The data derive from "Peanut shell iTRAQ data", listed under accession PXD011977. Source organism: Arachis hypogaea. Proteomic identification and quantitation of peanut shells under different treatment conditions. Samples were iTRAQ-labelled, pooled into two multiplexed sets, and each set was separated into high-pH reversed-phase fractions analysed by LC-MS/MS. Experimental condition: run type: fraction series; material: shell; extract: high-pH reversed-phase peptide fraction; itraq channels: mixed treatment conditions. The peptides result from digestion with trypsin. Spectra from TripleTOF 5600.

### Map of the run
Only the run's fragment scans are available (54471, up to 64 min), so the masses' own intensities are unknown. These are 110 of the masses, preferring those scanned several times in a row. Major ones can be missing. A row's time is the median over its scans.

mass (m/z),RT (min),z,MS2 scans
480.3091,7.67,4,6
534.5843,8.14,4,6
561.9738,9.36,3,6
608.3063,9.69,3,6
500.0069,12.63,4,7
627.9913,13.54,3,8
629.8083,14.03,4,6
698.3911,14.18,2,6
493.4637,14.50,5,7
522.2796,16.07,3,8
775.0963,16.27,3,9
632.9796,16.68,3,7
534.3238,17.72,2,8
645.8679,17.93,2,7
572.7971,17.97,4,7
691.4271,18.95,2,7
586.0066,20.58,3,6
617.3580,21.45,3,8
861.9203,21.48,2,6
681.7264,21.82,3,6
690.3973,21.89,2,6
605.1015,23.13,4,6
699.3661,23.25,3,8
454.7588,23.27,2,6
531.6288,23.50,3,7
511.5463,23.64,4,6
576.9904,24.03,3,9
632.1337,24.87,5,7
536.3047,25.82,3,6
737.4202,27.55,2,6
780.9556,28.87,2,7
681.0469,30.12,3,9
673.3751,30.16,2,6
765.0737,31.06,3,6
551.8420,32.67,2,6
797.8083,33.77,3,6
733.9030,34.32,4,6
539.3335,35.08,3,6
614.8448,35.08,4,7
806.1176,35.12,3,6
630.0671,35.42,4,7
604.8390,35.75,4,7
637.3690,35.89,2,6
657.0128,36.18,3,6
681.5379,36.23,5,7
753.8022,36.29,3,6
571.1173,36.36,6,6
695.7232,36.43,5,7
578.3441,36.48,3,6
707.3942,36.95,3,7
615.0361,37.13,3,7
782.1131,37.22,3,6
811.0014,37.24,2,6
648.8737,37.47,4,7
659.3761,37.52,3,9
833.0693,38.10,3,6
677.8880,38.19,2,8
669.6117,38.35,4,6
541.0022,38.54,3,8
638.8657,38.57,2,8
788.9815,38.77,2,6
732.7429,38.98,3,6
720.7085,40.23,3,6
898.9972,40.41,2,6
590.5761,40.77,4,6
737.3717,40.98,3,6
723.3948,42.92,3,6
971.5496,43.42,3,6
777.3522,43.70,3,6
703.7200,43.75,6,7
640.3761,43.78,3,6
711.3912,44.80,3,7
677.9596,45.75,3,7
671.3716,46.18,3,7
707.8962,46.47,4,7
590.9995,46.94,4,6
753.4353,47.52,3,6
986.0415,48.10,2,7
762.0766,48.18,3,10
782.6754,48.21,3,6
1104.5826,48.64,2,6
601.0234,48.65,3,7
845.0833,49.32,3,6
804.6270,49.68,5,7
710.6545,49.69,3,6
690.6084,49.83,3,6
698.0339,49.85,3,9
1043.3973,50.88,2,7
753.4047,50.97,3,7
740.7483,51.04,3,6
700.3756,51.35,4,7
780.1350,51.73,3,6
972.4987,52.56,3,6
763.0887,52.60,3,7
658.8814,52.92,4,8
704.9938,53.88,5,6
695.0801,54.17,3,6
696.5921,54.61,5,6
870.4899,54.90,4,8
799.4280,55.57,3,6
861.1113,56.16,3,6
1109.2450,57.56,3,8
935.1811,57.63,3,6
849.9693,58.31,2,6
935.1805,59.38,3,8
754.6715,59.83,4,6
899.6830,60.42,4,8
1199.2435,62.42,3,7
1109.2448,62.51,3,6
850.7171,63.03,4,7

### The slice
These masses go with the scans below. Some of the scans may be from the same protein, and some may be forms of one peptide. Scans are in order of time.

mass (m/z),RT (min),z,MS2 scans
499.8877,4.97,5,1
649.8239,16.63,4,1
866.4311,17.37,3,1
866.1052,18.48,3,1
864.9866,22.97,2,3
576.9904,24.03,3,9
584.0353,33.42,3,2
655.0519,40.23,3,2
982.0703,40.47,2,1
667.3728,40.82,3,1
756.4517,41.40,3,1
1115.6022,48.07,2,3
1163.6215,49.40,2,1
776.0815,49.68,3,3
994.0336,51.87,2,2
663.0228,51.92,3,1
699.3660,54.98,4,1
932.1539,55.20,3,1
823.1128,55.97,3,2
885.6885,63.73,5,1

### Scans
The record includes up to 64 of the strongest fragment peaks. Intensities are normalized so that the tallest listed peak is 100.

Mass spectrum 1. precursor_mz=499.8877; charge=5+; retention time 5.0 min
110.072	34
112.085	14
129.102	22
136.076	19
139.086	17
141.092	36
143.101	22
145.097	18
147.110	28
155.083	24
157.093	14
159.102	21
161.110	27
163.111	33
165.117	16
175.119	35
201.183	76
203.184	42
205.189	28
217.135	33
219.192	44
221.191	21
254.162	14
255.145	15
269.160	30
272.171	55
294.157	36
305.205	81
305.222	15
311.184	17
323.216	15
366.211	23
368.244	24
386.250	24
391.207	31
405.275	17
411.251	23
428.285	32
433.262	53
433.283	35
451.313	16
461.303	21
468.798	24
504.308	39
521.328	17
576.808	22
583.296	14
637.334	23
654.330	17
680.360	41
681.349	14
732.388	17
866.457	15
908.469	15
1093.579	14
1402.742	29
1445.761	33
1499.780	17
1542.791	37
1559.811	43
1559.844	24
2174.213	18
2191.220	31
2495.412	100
Sequence: (itraq8)-QAK(itraq8)PPGRPFGGPPGDRPR
Estimated confidence: probable
From: Plectin/eS10 N-terminal domain-containing protein (Ahy_A05g022447, A0A445D0P5)
What each peak is: 112.085 [imm(R-NH3)], 175.119 [y1], 254.162 [y2-H2O], 255.145 [y2-NH3], 272.171 [y2], 311.184 [int(PGR)], 405.275 [a1], 504.308 [b2], 583.296 [y5-NH3], 908.469 [y9], 1542.791 [y15-NH3], 1559.811 [y15], 2495.412 [precursor]

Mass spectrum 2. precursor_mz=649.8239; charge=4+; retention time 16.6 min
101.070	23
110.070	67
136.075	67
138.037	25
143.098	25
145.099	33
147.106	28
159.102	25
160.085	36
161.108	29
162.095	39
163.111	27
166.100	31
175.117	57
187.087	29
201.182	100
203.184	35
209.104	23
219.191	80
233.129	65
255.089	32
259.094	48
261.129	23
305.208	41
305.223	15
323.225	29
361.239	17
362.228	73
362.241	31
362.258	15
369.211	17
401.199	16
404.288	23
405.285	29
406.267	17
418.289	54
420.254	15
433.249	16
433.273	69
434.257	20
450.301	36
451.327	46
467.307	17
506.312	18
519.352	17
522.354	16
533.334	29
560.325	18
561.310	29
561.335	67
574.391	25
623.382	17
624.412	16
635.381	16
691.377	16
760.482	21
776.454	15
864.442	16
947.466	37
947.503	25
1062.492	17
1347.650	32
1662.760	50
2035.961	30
Sequence: (itraq8)-GAQPYIAEDERN(deam)GMGNVSNLR
Estimated confidence: likely
From: AP-4 complex subunit epsilon (Ahy_Scaffold1g107287, A0A444WV44), if the peptide is right
What each peak is: 101.070 [imm(Q)], 136.075 [imm(Y)], 175.117 [y1], 362.228 [b1], 433.273 [b2], 533.334 [a3], 561.335 [b3], 947.466 [y9], 1062.492 [y10], 1347.650 [y12], 1662.760 [y15], 2035.961 [y18]

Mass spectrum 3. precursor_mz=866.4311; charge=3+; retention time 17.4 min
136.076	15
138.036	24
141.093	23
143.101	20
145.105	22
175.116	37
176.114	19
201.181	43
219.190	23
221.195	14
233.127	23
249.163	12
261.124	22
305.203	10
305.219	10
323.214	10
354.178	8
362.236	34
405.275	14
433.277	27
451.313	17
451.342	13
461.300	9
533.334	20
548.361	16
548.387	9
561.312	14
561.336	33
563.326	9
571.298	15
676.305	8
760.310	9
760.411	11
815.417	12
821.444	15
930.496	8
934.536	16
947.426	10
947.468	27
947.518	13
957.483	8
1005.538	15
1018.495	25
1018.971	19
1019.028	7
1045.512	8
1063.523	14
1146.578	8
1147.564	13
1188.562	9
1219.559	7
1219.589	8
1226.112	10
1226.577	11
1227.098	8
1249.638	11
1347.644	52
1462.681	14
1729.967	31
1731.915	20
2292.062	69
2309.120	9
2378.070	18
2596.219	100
Sequence: (itraq8)-GAQPYIAEDERN(deam)GMGNVSNLR via the M+1 peak
Estimated confidence: likely
From: AP-4 complex subunit epsilon (Ahy_Scaffold1g107287, A0A444WV44), if the peptide is right
What each peak is: 136.076 [imm(Y)], 175.116 [y1], 362.236 [b1], 405.275 [a2], 433.277 [b2], 533.334 [a3], 561.336 [b3], 821.444 [b5], 934.536 [b6], 947.468 [y9], 1018.495 [y18++], 1045.512 [b17-H2O++], 1249.638 [b9], 1347.644 [y12], 1462.681 [y13], 2292.062 [b19-NH3], 2309.120 [b19]

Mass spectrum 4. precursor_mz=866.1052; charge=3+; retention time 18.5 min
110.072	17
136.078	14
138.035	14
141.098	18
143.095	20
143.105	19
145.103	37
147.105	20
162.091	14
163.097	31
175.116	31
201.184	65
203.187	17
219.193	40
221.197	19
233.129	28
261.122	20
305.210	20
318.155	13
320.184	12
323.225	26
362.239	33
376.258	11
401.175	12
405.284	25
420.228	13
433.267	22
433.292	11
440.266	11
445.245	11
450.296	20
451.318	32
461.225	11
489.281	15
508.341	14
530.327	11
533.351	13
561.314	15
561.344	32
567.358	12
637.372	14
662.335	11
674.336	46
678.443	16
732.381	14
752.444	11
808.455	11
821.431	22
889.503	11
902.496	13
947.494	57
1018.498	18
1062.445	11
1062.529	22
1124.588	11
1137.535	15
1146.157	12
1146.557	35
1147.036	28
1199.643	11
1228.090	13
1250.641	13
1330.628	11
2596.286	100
Sequence: (itraq8)-GAQPYIAEDERNGMGNVSNLR via the M+1 peak
Estimated confidence: possible
Next best: (itraq8)-GAQPYIAEDERN(deam)GMGNVSNLR (unlikely)
From: AP-4 complex subunit epsilon (Ahy_Scaffold1g107287, A0A444WV44), if the peptide is right
What each peak is for the leading candidate: 136.078 [imm(Y)], 175.116 [y1], 305.210 [tag ion], 362.239 [b1], 405.284 [a2], 433.267 [b2], 489.281 [y4], 561.314 [b3], 821.431 [b5]

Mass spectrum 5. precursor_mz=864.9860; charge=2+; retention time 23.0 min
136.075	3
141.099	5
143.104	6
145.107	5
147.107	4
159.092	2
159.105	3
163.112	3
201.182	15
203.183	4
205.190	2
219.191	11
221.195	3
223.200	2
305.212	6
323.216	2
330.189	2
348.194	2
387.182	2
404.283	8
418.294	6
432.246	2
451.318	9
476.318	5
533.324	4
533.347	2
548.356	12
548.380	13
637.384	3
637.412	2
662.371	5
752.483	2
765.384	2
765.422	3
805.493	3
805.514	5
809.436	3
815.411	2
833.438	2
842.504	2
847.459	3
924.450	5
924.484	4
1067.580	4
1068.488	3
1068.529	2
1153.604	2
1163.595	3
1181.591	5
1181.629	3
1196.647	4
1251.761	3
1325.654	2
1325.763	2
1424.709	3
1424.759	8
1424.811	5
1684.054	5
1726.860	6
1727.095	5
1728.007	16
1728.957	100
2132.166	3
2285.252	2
Sequence: (itraq8)-VEEFDGSLPK(itraq8)
Estimated confidence: confident
From: Serine carboxypeptidase-like (Ahy_B02g060769, A0A445AJ95)
What each peak is: 305.212 [tag ion], 404.283 [b1], 451.318 [y1], 533.324 [b2], 548.380 [y2], 662.371 [b3], 805.514 [y5], 809.436 [b4], 924.450 [b5], 1068.529 [b7], 1153.604 [a8], 1163.595 [b8-H2O], 1181.591 [b8], 1196.647 [y8], 1728.957 [precursor]

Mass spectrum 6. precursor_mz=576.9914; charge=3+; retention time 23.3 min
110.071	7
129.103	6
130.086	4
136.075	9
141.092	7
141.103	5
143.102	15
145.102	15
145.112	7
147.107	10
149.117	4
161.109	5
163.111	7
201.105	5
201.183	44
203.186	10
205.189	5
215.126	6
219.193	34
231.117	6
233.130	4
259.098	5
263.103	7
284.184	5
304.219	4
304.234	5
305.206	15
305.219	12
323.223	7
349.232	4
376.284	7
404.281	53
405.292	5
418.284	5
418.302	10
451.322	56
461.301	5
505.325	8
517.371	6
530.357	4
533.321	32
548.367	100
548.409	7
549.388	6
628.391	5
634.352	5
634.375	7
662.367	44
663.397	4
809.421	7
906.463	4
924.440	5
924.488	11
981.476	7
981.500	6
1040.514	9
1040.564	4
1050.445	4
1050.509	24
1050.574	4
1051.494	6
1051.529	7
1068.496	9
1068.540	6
Same neutral mass as scan 5, in a different charge state and at about the same time. Recurring here: scan 5's b1, b2, b3, b4, b5, y1 and y2.
Sequence: (itraq8)-VEEFDGSLPK(itraq8)
Estimated confidence: confident
From: Serine carboxypeptidase-like (Ahy_B02g060769, A0A445AJ95)
What each peak is: 263.103 [int(FD)], 376.284 [a1], 404.281 [b1], 451.322 [y1], 505.325 [a2], 530.357 [y2-H2O], 533.321 [b2], 548.367 [y2], 634.375 [a3], 662.367 [b3], 809.421 [b4], 906.463 [b5-H2O], 924.440 [b5], 981.476 [b6], 1040.514 [a7], 1050.509 [b7-H2O], 1050.574 [y7-NH3], 1068.496 [b7]

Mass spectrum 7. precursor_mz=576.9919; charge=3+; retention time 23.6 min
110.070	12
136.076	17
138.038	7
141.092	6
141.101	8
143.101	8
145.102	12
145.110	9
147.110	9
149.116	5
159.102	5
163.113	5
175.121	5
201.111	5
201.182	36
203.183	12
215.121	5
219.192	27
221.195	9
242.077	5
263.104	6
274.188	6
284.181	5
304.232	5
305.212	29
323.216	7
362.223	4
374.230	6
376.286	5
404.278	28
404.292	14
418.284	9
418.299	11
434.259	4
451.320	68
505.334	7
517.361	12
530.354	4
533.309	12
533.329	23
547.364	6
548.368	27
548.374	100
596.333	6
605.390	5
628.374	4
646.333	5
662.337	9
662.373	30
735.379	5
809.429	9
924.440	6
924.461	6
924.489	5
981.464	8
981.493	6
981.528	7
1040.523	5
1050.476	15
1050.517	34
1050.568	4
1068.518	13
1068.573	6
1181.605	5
The same precursor as scan 6 and at about the same time. Shared peaks include scan 6's b2, b3, b4, b5, b6, b7, y1 and y2.
Sequence: (itraq8)-VEEFDGSLPK(itraq8)
Estimated confidence: confident
From: Serine carboxypeptidase-like (Ahy_B02g060769, A0A445AJ95)
What each peak is: 305.212 [tag ion], 376.286 [a1], 404.278 [b1], 451.320 [y1], 505.334 [a2], 533.329 [b2], 548.368 [y2], 662.373 [b3], 809.429 [b4], 924.461 [b5], 981.493 [b6], 1040.523 [a7], 1050.517 [b7-H2O], 1050.568 [y7-NH3], 1068.518 [b7], 1181.605 [b8]

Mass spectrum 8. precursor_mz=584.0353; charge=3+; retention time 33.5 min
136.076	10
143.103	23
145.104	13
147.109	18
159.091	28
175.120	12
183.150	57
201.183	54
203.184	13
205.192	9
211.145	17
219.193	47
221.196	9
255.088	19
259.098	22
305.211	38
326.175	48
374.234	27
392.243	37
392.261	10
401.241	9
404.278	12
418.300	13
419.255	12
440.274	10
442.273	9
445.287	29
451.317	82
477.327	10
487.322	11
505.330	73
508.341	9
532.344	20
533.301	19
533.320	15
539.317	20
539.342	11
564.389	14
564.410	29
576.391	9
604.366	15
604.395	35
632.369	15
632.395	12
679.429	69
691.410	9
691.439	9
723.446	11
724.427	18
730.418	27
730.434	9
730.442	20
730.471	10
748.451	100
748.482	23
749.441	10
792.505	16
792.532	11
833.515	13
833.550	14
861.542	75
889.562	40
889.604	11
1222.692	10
Sequence: (itraq8)-SLVSGLPIDLK(itraq8)
Estimated confidence: confident
From: Enoyl-[acyl-carrier-protein] reductase [NADH], chloroplastic (ENR1-3, D8KXZ8)
What each peak is: 183.150 [int(LP-CO)], 211.145 [int(LP)], 305.211 [tag ion], 392.243 [b1], 445.287 [y5++], 451.317 [y1], 477.327 [a2], 487.322 [b2-H2O], 505.330 [b2], 564.410 [y2], 576.391 [a3], 604.395 [b3], 679.429 [y3], 691.439 [b4], 730.442 [b5-H2O], 748.451 [b5], 792.505 [y4], 861.542 [b6], 889.562 [y5]

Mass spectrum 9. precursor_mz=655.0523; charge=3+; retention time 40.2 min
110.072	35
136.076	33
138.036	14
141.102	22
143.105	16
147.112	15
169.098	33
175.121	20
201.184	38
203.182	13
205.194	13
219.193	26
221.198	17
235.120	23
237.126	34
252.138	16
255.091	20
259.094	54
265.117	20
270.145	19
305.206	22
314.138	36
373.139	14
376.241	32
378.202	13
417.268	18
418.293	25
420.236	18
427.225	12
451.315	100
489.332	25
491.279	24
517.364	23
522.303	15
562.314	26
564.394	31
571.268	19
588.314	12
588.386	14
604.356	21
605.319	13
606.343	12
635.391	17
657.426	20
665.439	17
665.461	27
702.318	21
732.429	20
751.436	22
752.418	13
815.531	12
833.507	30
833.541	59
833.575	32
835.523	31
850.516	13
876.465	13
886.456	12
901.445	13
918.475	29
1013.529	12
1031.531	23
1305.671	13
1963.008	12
Sequence: TYLNLPSEIVPATLK(itraq8)
Estimated confidence: confident
From: Plectin/eS10 N-terminal domain-containing protein (Ahy_A05g022447, A0A445D0P5)
What each peak is: 136.076 [imm(Y)], 237.126 [a2], 265.117 [b2], 378.202 [b3], 417.268 [y5++], 451.315 [y1], 564.394 [y2], 605.319 [b5], 665.439 [y3], 815.531 [y5-H2O], 833.541 [y5], 1013.529 [b9-H2O], 1031.531 [b9]

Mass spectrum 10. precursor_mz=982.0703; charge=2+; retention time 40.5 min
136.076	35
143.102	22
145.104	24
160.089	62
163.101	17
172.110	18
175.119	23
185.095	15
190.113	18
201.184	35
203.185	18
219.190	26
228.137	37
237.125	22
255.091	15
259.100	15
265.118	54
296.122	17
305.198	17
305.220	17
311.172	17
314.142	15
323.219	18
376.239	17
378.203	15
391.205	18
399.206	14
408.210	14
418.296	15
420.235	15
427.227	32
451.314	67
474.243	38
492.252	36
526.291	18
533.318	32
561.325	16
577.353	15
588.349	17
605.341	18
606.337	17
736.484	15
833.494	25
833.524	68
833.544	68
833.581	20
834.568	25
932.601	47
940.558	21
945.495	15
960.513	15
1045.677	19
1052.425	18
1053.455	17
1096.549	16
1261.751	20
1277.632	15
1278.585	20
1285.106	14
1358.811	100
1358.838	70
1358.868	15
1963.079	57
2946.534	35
Same neutral mass as scan 9, in a different charge state and at about the same time. Recurring here: scan 9's b2, b3, y1 and y5.
Sequence: TYLNLPSEIVPATLK(itraq8)
Estimated confidence: confident
From: Plectin/eS10 N-terminal domain-containing protein (Ahy_A05g022447, A0A445D0P5)
What each peak is: 136.076 [imm(Y)], 237.125 [a2], 265.118 [b2], 378.203 [b3], 451.314 [y1], 474.243 [b4-H2O], 492.252 [b4], 605.341 [b5], 736.484 [y4], 833.544 [y5], 932.601 [y6], 1045.677 [y7], 1261.751 [y9], 1358.811 [y10]

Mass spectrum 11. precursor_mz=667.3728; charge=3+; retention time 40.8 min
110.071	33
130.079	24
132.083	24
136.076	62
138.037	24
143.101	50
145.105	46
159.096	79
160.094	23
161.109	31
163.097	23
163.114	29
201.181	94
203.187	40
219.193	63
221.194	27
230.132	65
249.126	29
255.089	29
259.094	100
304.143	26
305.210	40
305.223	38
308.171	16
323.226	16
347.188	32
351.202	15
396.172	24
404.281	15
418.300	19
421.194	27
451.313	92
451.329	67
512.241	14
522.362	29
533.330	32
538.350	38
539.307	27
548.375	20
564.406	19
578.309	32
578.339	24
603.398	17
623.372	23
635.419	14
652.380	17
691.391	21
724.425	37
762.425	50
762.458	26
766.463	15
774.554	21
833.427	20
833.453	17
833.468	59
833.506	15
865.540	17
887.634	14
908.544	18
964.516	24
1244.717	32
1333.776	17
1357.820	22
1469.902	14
Sequence: (itraq8)-TGDLAAMQALWSK(itraq8)
Estimated confidence: confident
From: SnoaL-like domain-containing protein (Ahy_A02g006976, A0A445EB89)
What each peak is: 305.210 [tag ion], 451.313 [y1], 538.350 [y2], 578.309 [b3], 691.391 [b4], 724.425 [y3], 762.425 [b5], 833.468 [b6], 908.544 [y5], 964.516 [b7]

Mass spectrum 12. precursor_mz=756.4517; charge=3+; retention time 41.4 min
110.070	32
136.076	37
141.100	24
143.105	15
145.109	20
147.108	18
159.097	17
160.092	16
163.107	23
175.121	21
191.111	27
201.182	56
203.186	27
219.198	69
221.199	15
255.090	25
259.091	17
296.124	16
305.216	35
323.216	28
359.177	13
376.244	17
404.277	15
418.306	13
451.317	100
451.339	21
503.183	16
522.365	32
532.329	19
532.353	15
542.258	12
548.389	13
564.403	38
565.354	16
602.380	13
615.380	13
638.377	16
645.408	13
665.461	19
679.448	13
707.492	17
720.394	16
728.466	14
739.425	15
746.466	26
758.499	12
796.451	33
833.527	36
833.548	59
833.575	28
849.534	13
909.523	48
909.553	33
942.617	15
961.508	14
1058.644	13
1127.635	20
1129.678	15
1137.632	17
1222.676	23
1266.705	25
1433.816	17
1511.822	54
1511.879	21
Against scan 9, the neutral mass is about 304.20 Da heavier. Recurring here: scan 9's y1, y2 and y5. Shifted by that mass: scan 9's b5 to 909.523.
Sequence: (itraq8)-TYLNLPSEIVPATLK(itraq8)
Estimated confidence: confident
From: Plectin/eS10 N-terminal domain-containing protein (Ahy_A05g022447, A0A445D0P5)
What each peak is: 136.076 [imm(Y)], 305.216 [tag ion], 451.317 [y1], 564.403 [y2], 665.461 [y3], 796.451 [b4], 833.548 [y5], 909.523 [b5], 1222.676 [b8]

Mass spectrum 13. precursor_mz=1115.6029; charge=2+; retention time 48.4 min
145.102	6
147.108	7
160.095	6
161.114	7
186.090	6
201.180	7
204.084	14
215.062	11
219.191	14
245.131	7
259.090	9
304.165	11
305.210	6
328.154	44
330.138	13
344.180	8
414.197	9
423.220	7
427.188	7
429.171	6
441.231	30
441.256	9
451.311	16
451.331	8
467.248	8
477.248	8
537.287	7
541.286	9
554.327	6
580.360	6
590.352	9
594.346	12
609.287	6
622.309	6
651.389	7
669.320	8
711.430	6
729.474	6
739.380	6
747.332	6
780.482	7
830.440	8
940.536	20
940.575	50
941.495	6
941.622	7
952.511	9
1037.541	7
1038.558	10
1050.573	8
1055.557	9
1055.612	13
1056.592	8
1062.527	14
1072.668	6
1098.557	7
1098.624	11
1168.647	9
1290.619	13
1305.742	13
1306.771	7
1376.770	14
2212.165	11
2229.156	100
Sequence: unidentified

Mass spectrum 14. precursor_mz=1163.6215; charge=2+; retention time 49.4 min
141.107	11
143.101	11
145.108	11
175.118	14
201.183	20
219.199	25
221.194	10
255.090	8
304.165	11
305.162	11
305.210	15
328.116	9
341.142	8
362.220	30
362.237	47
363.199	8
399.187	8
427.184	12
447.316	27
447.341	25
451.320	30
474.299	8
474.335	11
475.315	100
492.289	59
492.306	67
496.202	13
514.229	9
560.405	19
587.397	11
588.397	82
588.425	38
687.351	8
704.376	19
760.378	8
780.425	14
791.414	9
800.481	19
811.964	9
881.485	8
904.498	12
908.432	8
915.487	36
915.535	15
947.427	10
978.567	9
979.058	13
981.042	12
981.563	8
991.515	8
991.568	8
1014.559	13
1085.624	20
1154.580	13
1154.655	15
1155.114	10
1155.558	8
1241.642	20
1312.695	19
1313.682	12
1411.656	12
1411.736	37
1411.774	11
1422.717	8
Sequence: (itraq8)-GILPDDVASYSLSPDGLFR
Estimated confidence: confident
From: DYW domain-containing protein (Ahy_B03g068807, A0A445AAW1)
What each peak is: 175.118 [y1], 305.162 [y2-NH3], 305.210 [tag ion], 328.116 [int(PDD)], 362.237 [b1], 427.184 [int(PDDV)], 447.316 [a2], 475.315 [b2], 492.289 [y4], 560.405 [a3], 588.397 [b3], 687.351 [y6-NH3], 704.376 [y6], 791.414 [y7], 800.481 [b5], 904.498 [y8], 991.515 [y9], 1014.559 [b7], 1085.624 [b8], 1154.580 [y10], 1154.655 [b9-H2O], 1155.114 [precursor-NH3++], 1411.736 [y13], 1422.717 [b11]

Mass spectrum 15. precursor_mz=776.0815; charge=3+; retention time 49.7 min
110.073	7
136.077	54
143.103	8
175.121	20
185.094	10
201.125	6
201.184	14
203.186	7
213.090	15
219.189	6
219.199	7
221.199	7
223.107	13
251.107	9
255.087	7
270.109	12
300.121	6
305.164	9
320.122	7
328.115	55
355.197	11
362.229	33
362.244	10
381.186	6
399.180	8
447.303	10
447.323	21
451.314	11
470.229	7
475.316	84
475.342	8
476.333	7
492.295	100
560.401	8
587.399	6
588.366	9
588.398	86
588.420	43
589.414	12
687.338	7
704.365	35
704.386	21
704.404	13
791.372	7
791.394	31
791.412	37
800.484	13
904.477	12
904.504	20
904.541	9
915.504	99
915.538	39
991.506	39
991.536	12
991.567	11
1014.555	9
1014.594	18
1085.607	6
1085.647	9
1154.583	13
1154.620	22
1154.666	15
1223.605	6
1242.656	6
Same neutral mass as scan 14, at another charge and at about the same time. The peaks in common include that scan's b5, b8, y1, y4, y6, y7, y9 and y10.
Sequence: (itraq8)-GILPDDVASYSLSPDGLFR
Estimated confidence: confident
From: DYW domain-containing protein (Ahy_B03g068807, A0A445AAW1)
What each peak is: 136.077 [imm(Y)], 175.121 [y1], 270.109 [int(PDG)], 305.164 [y2-NH3], 328.115 [int(PDD)], 362.229 [b1], 447.323 [a2], 475.316 [b2], 492.295 [y4], 560.401 [a3], 588.398 [b3], 687.338 [y6-NH3], 704.365 [y6], 791.412 [y7], 800.484 [b5], 904.477 [y8], 915.504 [b6], 991.506 [y9], 1014.594 [b7], 1085.607 [b8], 1154.583 [y10], 1154.620 [b9-H2O], 1223.605 [y11-H2O]

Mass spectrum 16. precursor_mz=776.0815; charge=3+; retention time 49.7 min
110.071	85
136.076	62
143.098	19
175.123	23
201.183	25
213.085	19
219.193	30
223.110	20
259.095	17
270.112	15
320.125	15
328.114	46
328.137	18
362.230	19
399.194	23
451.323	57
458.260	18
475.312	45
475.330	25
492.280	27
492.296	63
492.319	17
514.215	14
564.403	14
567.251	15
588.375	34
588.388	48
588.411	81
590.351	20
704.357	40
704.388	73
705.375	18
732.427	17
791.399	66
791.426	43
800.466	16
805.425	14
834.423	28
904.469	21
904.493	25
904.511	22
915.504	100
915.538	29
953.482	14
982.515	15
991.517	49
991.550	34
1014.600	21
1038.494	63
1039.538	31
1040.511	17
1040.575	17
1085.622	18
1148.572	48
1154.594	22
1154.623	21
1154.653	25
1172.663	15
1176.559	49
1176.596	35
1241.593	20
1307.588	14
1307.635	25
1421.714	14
Same precursor as scan 15 and at about the same time. Recurring here: scan 15's b5, b6, b8, y4, y7, y8, y9 and y10.
Sequence: (itraq8)-GILPDDVASYSLSPDGLFR
Estimated confidence: confident
From: DYW domain-containing protein (Ahy_B03g068807, A0A445AAW1)
What each peak is: 136.076 [imm(Y)], 328.114 [int(PDD)], 362.230 [b1], 475.312 [b2], 492.296 [y4], 588.411 [b3], 791.399 [y7], 800.466 [b5], 904.493 [y8], 915.504 [b6], 991.517 [y9], 1085.622 [b8], 1154.594 [y10], 1154.623 [b9-H2O], 1172.663 [b9], 1241.593 [y11]

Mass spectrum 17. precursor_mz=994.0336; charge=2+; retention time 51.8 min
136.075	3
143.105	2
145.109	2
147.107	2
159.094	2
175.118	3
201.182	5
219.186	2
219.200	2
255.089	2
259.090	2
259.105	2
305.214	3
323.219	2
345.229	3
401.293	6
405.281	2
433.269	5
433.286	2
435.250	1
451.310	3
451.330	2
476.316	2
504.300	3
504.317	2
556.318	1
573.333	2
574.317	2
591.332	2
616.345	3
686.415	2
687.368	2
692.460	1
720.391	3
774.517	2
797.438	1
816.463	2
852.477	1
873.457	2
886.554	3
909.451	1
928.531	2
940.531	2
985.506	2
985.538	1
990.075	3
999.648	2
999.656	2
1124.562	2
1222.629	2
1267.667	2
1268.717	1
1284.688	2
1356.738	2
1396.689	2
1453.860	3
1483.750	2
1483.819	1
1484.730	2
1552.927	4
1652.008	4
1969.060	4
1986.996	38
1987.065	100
Sequence: (itraq8)-QASESMYTVLGDIIR
Estimated confidence: confident
From: AP-4 complex subunit epsilon (Ahy_Scaffold1g107287, A0A444WV44)
What each peak is: 136.075 [imm(Y)], 175.118 [y1], 305.214 [tag ion], 401.293 [y3], 405.281 [a1], 433.269 [b1], 435.250 [y8-NH3++], 476.316 [a2], 504.317 [b2], 556.318 [y5-NH3], 573.333 [y5], 574.317 [b3-NH3], 591.332 [b3], 686.415 [y6], 720.391 [b4], 985.506 [precursor-NH3++], 1267.667 [y11], 1396.689 [y12], 1483.750 [y13]

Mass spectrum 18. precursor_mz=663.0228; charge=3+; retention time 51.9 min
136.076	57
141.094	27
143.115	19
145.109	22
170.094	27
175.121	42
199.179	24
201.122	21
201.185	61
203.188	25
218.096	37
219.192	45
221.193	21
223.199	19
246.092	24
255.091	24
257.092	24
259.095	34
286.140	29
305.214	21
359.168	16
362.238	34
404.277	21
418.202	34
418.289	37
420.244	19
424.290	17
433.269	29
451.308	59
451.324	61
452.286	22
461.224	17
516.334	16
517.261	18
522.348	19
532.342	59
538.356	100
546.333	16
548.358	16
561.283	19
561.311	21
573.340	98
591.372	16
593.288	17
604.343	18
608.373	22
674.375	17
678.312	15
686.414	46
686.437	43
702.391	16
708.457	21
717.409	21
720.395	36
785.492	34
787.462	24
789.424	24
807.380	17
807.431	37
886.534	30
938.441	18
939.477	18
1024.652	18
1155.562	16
Same neutral mass as scan 17, at another charge and at about the same time. Recurring here: scan 17's b1, b4, y1, y5 and y6.
Sequence: (itraq8)-QASESMYTVLGDIIR
Estimated confidence: confident
From: AP-4 complex subunit epsilon (Ahy_Scaffold1g107287, A0A444WV44)
What each peak is: 136.076 [imm(Y)], 175.121 [y1], 286.140 [int(LGD)], 305.214 [tag ion], 433.269 [b1], 573.340 [y5], 686.414 [y6], 720.395 [b4], 785.492 [y7], 789.424 [b5-H2O], 807.431 [b5], 886.534 [y8], 938.441 [b6]

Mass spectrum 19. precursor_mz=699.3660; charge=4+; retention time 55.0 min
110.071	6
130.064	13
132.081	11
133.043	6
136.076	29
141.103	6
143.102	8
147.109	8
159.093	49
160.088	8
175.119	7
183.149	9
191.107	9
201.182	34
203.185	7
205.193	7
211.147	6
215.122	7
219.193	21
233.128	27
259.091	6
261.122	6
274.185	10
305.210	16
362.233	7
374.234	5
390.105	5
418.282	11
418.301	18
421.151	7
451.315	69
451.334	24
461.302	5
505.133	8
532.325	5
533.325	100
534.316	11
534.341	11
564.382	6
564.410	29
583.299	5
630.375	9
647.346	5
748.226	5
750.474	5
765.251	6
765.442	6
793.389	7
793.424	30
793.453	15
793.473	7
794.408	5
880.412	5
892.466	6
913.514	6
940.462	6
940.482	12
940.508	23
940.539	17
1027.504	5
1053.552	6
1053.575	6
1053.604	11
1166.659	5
Sequence: (itraq8)-IDPYFILNPYC(cam)NDDWLK(itraq8)
Estimated confidence: confident
From: Serine carboxypeptidase-like (Ahy_B02g060769, A0A445AJ95)
What each peak is: 133.043 [imm(C(cam))], 136.076 [imm(Y)], 159.093 [imm(W)], 233.128 [int(PY-CO)], 261.122 [int(PY)], 418.301 [b1], 451.315 [y1], 505.133 [int(C(cam)NDD)], 533.325 [b2], 564.410 [y2], 630.375 [b3], 750.474 [y3], 765.251 [int(PYC(cam)NDD)], 765.442 [a4], 793.453 [b4], 940.508 [b5], 1053.604 [b6], 1166.659 [b7]

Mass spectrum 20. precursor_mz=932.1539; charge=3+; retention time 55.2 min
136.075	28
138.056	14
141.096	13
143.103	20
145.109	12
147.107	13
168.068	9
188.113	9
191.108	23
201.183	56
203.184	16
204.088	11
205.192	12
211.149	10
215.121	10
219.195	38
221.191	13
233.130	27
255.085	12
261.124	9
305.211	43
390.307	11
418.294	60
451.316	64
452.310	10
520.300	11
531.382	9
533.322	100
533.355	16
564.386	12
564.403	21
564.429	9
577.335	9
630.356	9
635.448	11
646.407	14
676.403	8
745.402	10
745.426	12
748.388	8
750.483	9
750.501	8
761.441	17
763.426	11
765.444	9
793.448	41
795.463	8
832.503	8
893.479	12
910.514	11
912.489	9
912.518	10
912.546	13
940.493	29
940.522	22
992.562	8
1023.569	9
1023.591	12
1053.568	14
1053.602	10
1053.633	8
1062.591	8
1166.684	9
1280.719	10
The same neutral mass as scan 19, in a different charge state and at about the same time. The peaks in common include that scan's b2, b4, b5, b6, b7, y1, y2 and y3.
Sequence: (itraq8)-IDPYFILNPYC(cam)NDDWLK(itraq8)
Estimated confidence: confident
From: Serine carboxypeptidase-like (Ahy_B02g060769, A0A445AJ95)
What each peak is: 136.075 [imm(Y)], 305.211 [tag ion], 390.307 [a1], 418.294 [b1], 451.316 [y1], 533.322 [b2], 564.403 [y2], 750.483 [y3], 765.444 [a4], 793.448 [b4], 912.518 [a5], 940.522 [b5], 1053.602 [b6], 1166.684 [b7], 1280.719 [b8]

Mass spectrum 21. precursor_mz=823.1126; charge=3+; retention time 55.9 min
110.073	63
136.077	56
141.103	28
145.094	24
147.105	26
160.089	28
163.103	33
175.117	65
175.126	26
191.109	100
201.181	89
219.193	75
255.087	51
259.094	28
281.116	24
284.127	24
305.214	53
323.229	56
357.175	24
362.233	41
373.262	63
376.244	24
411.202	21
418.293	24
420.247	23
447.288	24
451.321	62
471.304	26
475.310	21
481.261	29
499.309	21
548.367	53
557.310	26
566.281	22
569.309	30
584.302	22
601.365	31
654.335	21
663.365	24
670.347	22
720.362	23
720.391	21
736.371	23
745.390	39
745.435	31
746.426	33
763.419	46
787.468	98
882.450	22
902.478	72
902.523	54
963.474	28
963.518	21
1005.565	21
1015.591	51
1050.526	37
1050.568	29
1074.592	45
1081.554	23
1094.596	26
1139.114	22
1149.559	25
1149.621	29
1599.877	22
Sequence: (itraq8)-AASQTLESLLVSGDQDFLIR
Estimated confidence: probable
From: protein-disulfide reductase (Ahy_B03g062773, A0A444ZV78)
What each peak is: 175.117 [y1], 376.244 [b1], 447.288 [b2], 566.281 [y10-H2O++], 663.365 [y5], 763.419 [b5], 963.474 [y8], 1005.565 [b7], 1050.526 [y9], 1074.592 [b8-H2O], 1149.559 [y10]

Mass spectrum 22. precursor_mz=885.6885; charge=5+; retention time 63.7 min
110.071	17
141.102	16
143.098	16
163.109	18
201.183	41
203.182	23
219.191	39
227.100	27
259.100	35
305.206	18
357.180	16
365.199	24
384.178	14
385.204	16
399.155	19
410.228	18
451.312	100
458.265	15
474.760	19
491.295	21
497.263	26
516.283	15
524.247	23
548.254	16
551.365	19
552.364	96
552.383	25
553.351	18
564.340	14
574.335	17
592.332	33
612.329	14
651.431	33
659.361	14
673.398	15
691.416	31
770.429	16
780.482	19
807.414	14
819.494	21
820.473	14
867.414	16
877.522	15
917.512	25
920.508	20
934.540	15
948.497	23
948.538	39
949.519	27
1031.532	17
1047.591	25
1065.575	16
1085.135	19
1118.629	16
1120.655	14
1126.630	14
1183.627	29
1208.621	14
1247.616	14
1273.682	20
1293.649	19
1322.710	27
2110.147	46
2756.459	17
Sequence: (itraq8)-WTVQEVAESVK(itraq8)EDFGTIDILVHSLANGPEVTK(itraq8)
Estimated confidence: probable
From: Enoyl-[acyl-carrier-protein] reductase [NADH], chloroplastic (ENR1-3, D8KXZ8)
What each peak is: 110.071 [imm(H)], 451.312 [y1], 491.295 [b1], 516.283 [y7-NH3++], 552.364 [y2], 564.340 [a2], 574.335 [b2-H2O], 592.332 [b2], 651.431 [y3], 673.398 [b3-H2O], 691.416 [b3], 780.482 [y4], 877.522 [y5], 917.512 [y6-NH3], 920.508 [a5], 934.540 [y6], 948.497 [b5], 1047.591 [b6], 1118.629 [b7], 1126.630 [y26+++], 2110.147 [b13], 2756.459 [b19]

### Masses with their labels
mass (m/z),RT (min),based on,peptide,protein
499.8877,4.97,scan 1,(itraq8)-QAK(itraq8)PPGRPFGGPPGDRPR,Plectin/eS10 N-terminal domain-containing protein (A0A445D0P5)
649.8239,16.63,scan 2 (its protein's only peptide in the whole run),(itraq8)-GAQPYIAEDERN(deam)GMGNVSNLR (uncertain),"AP-4 complex subunit epsilon (A0A444WV44), if the peptide is right (rests on one peptide)"
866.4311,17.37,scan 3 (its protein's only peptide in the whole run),(itraq8)-GAQPYIAEDERN(deam)GMGNVSNLR via the M+1 peak (uncertain),"AP-4 complex subunit epsilon (A0A444WV44), if the peptide is right (rests on one peptide)"
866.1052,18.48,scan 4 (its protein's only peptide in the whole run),(itraq8)-GAQPYIAEDERNGMGNVSNLR via the M+1 peak (only a guess),"AP-4 complex subunit epsilon (A0A444WV44), if the peptide is right (rests on one peptide)"
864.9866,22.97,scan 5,(itraq8)-VEEFDGSLPK(itraq8),Serine carboxypeptidase-like (A0A445AJ95)
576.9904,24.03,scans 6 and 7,(itraq8)-VEEFDGSLPK(itraq8),Serine carboxypeptidase-like (A0A445AJ95)
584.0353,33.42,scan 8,(itraq8)-SLVSGLPIDLK(itraq8),ENR1-3
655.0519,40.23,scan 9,TYLNLPSEIVPATLK(itraq8),Plectin/eS10 N-terminal domain-containing protein (A0A445D0P5)
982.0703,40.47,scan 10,TYLNLPSEIVPATLK(itraq8),Plectin/eS10 N-terminal domain-containing protein (A0A445D0P5)
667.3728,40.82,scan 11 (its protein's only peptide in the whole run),(itraq8)-TGDLAAMQALWSK(itraq8),SnoaL-like domain-containing protein (A0A445EB89) (rests on one peptide)
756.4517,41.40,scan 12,(itraq8)-TYLNLPSEIVPATLK(itraq8),Plectin/eS10 N-terminal domain-containing protein (A0A445D0P5)
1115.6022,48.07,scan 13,unknown,-
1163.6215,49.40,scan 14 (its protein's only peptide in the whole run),(itraq8)-GILPDDVASYSLSPDGLFR,DYW domain-containing protein (A0A445AAW1) (rests on one peptide)
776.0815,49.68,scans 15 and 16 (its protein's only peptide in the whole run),(itraq8)-GILPDDVASYSLSPDGLFR,DYW domain-containing protein (A0A445AAW1) (rests on one peptide)
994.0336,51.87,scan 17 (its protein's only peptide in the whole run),(itraq8)-QASESMYTVLGDIIR,AP-4 complex subunit epsilon (A0A444WV44) (rests on one peptide)
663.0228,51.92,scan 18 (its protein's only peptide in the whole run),(itraq8)-QASESMYTVLGDIIR,AP-4 complex subunit epsilon (A0A444WV44) (rests on one peptide)
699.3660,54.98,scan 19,(itraq8)-IDPYFILNPYC(cam)NDDWLK(itraq8),Serine carboxypeptidase-like (A0A445AJ95)
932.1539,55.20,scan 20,(itraq8)-IDPYFILNPYC(cam)NDDWLK(itraq8),Serine carboxypeptidase-like (A0A445AJ95)
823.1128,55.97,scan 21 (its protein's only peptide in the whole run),(itraq8)-AASQTLESLLVSGDQDFLIR,protein-disulfide reductase (A0A444ZV78) (rests on one peptide)
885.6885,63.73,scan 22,(itraq8)-WTVQEVAESVK(itraq8)EDFGTIDILVHSLANGPEVTK(itraq8),ENR1-3

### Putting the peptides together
- Scans 1, 9, 10 and 12: 2 peptides of Plectin/eS10 N-terminal domain-containing protein (Ahy_A05g022447, A0A445D0P5). These scans cover residues 78-92 and 94-111 of its 181 residues.
- Scans 5, 6, 7, 19 and 20: 2 peptides of Serine carboxypeptidase-like (Ahy_B02g060769, A0A445AJ95). These scans cover residues 112-121 and 285-301 of its 474 residues.
- Scans 8 and 22: 2 peptides of Enoyl-[acyl-carrier-protein] reductase [NADH], chloroplastic (ENR1-3, D8KXZ8). These scans cover residues 79-89 and 186-217 of its 389 residues.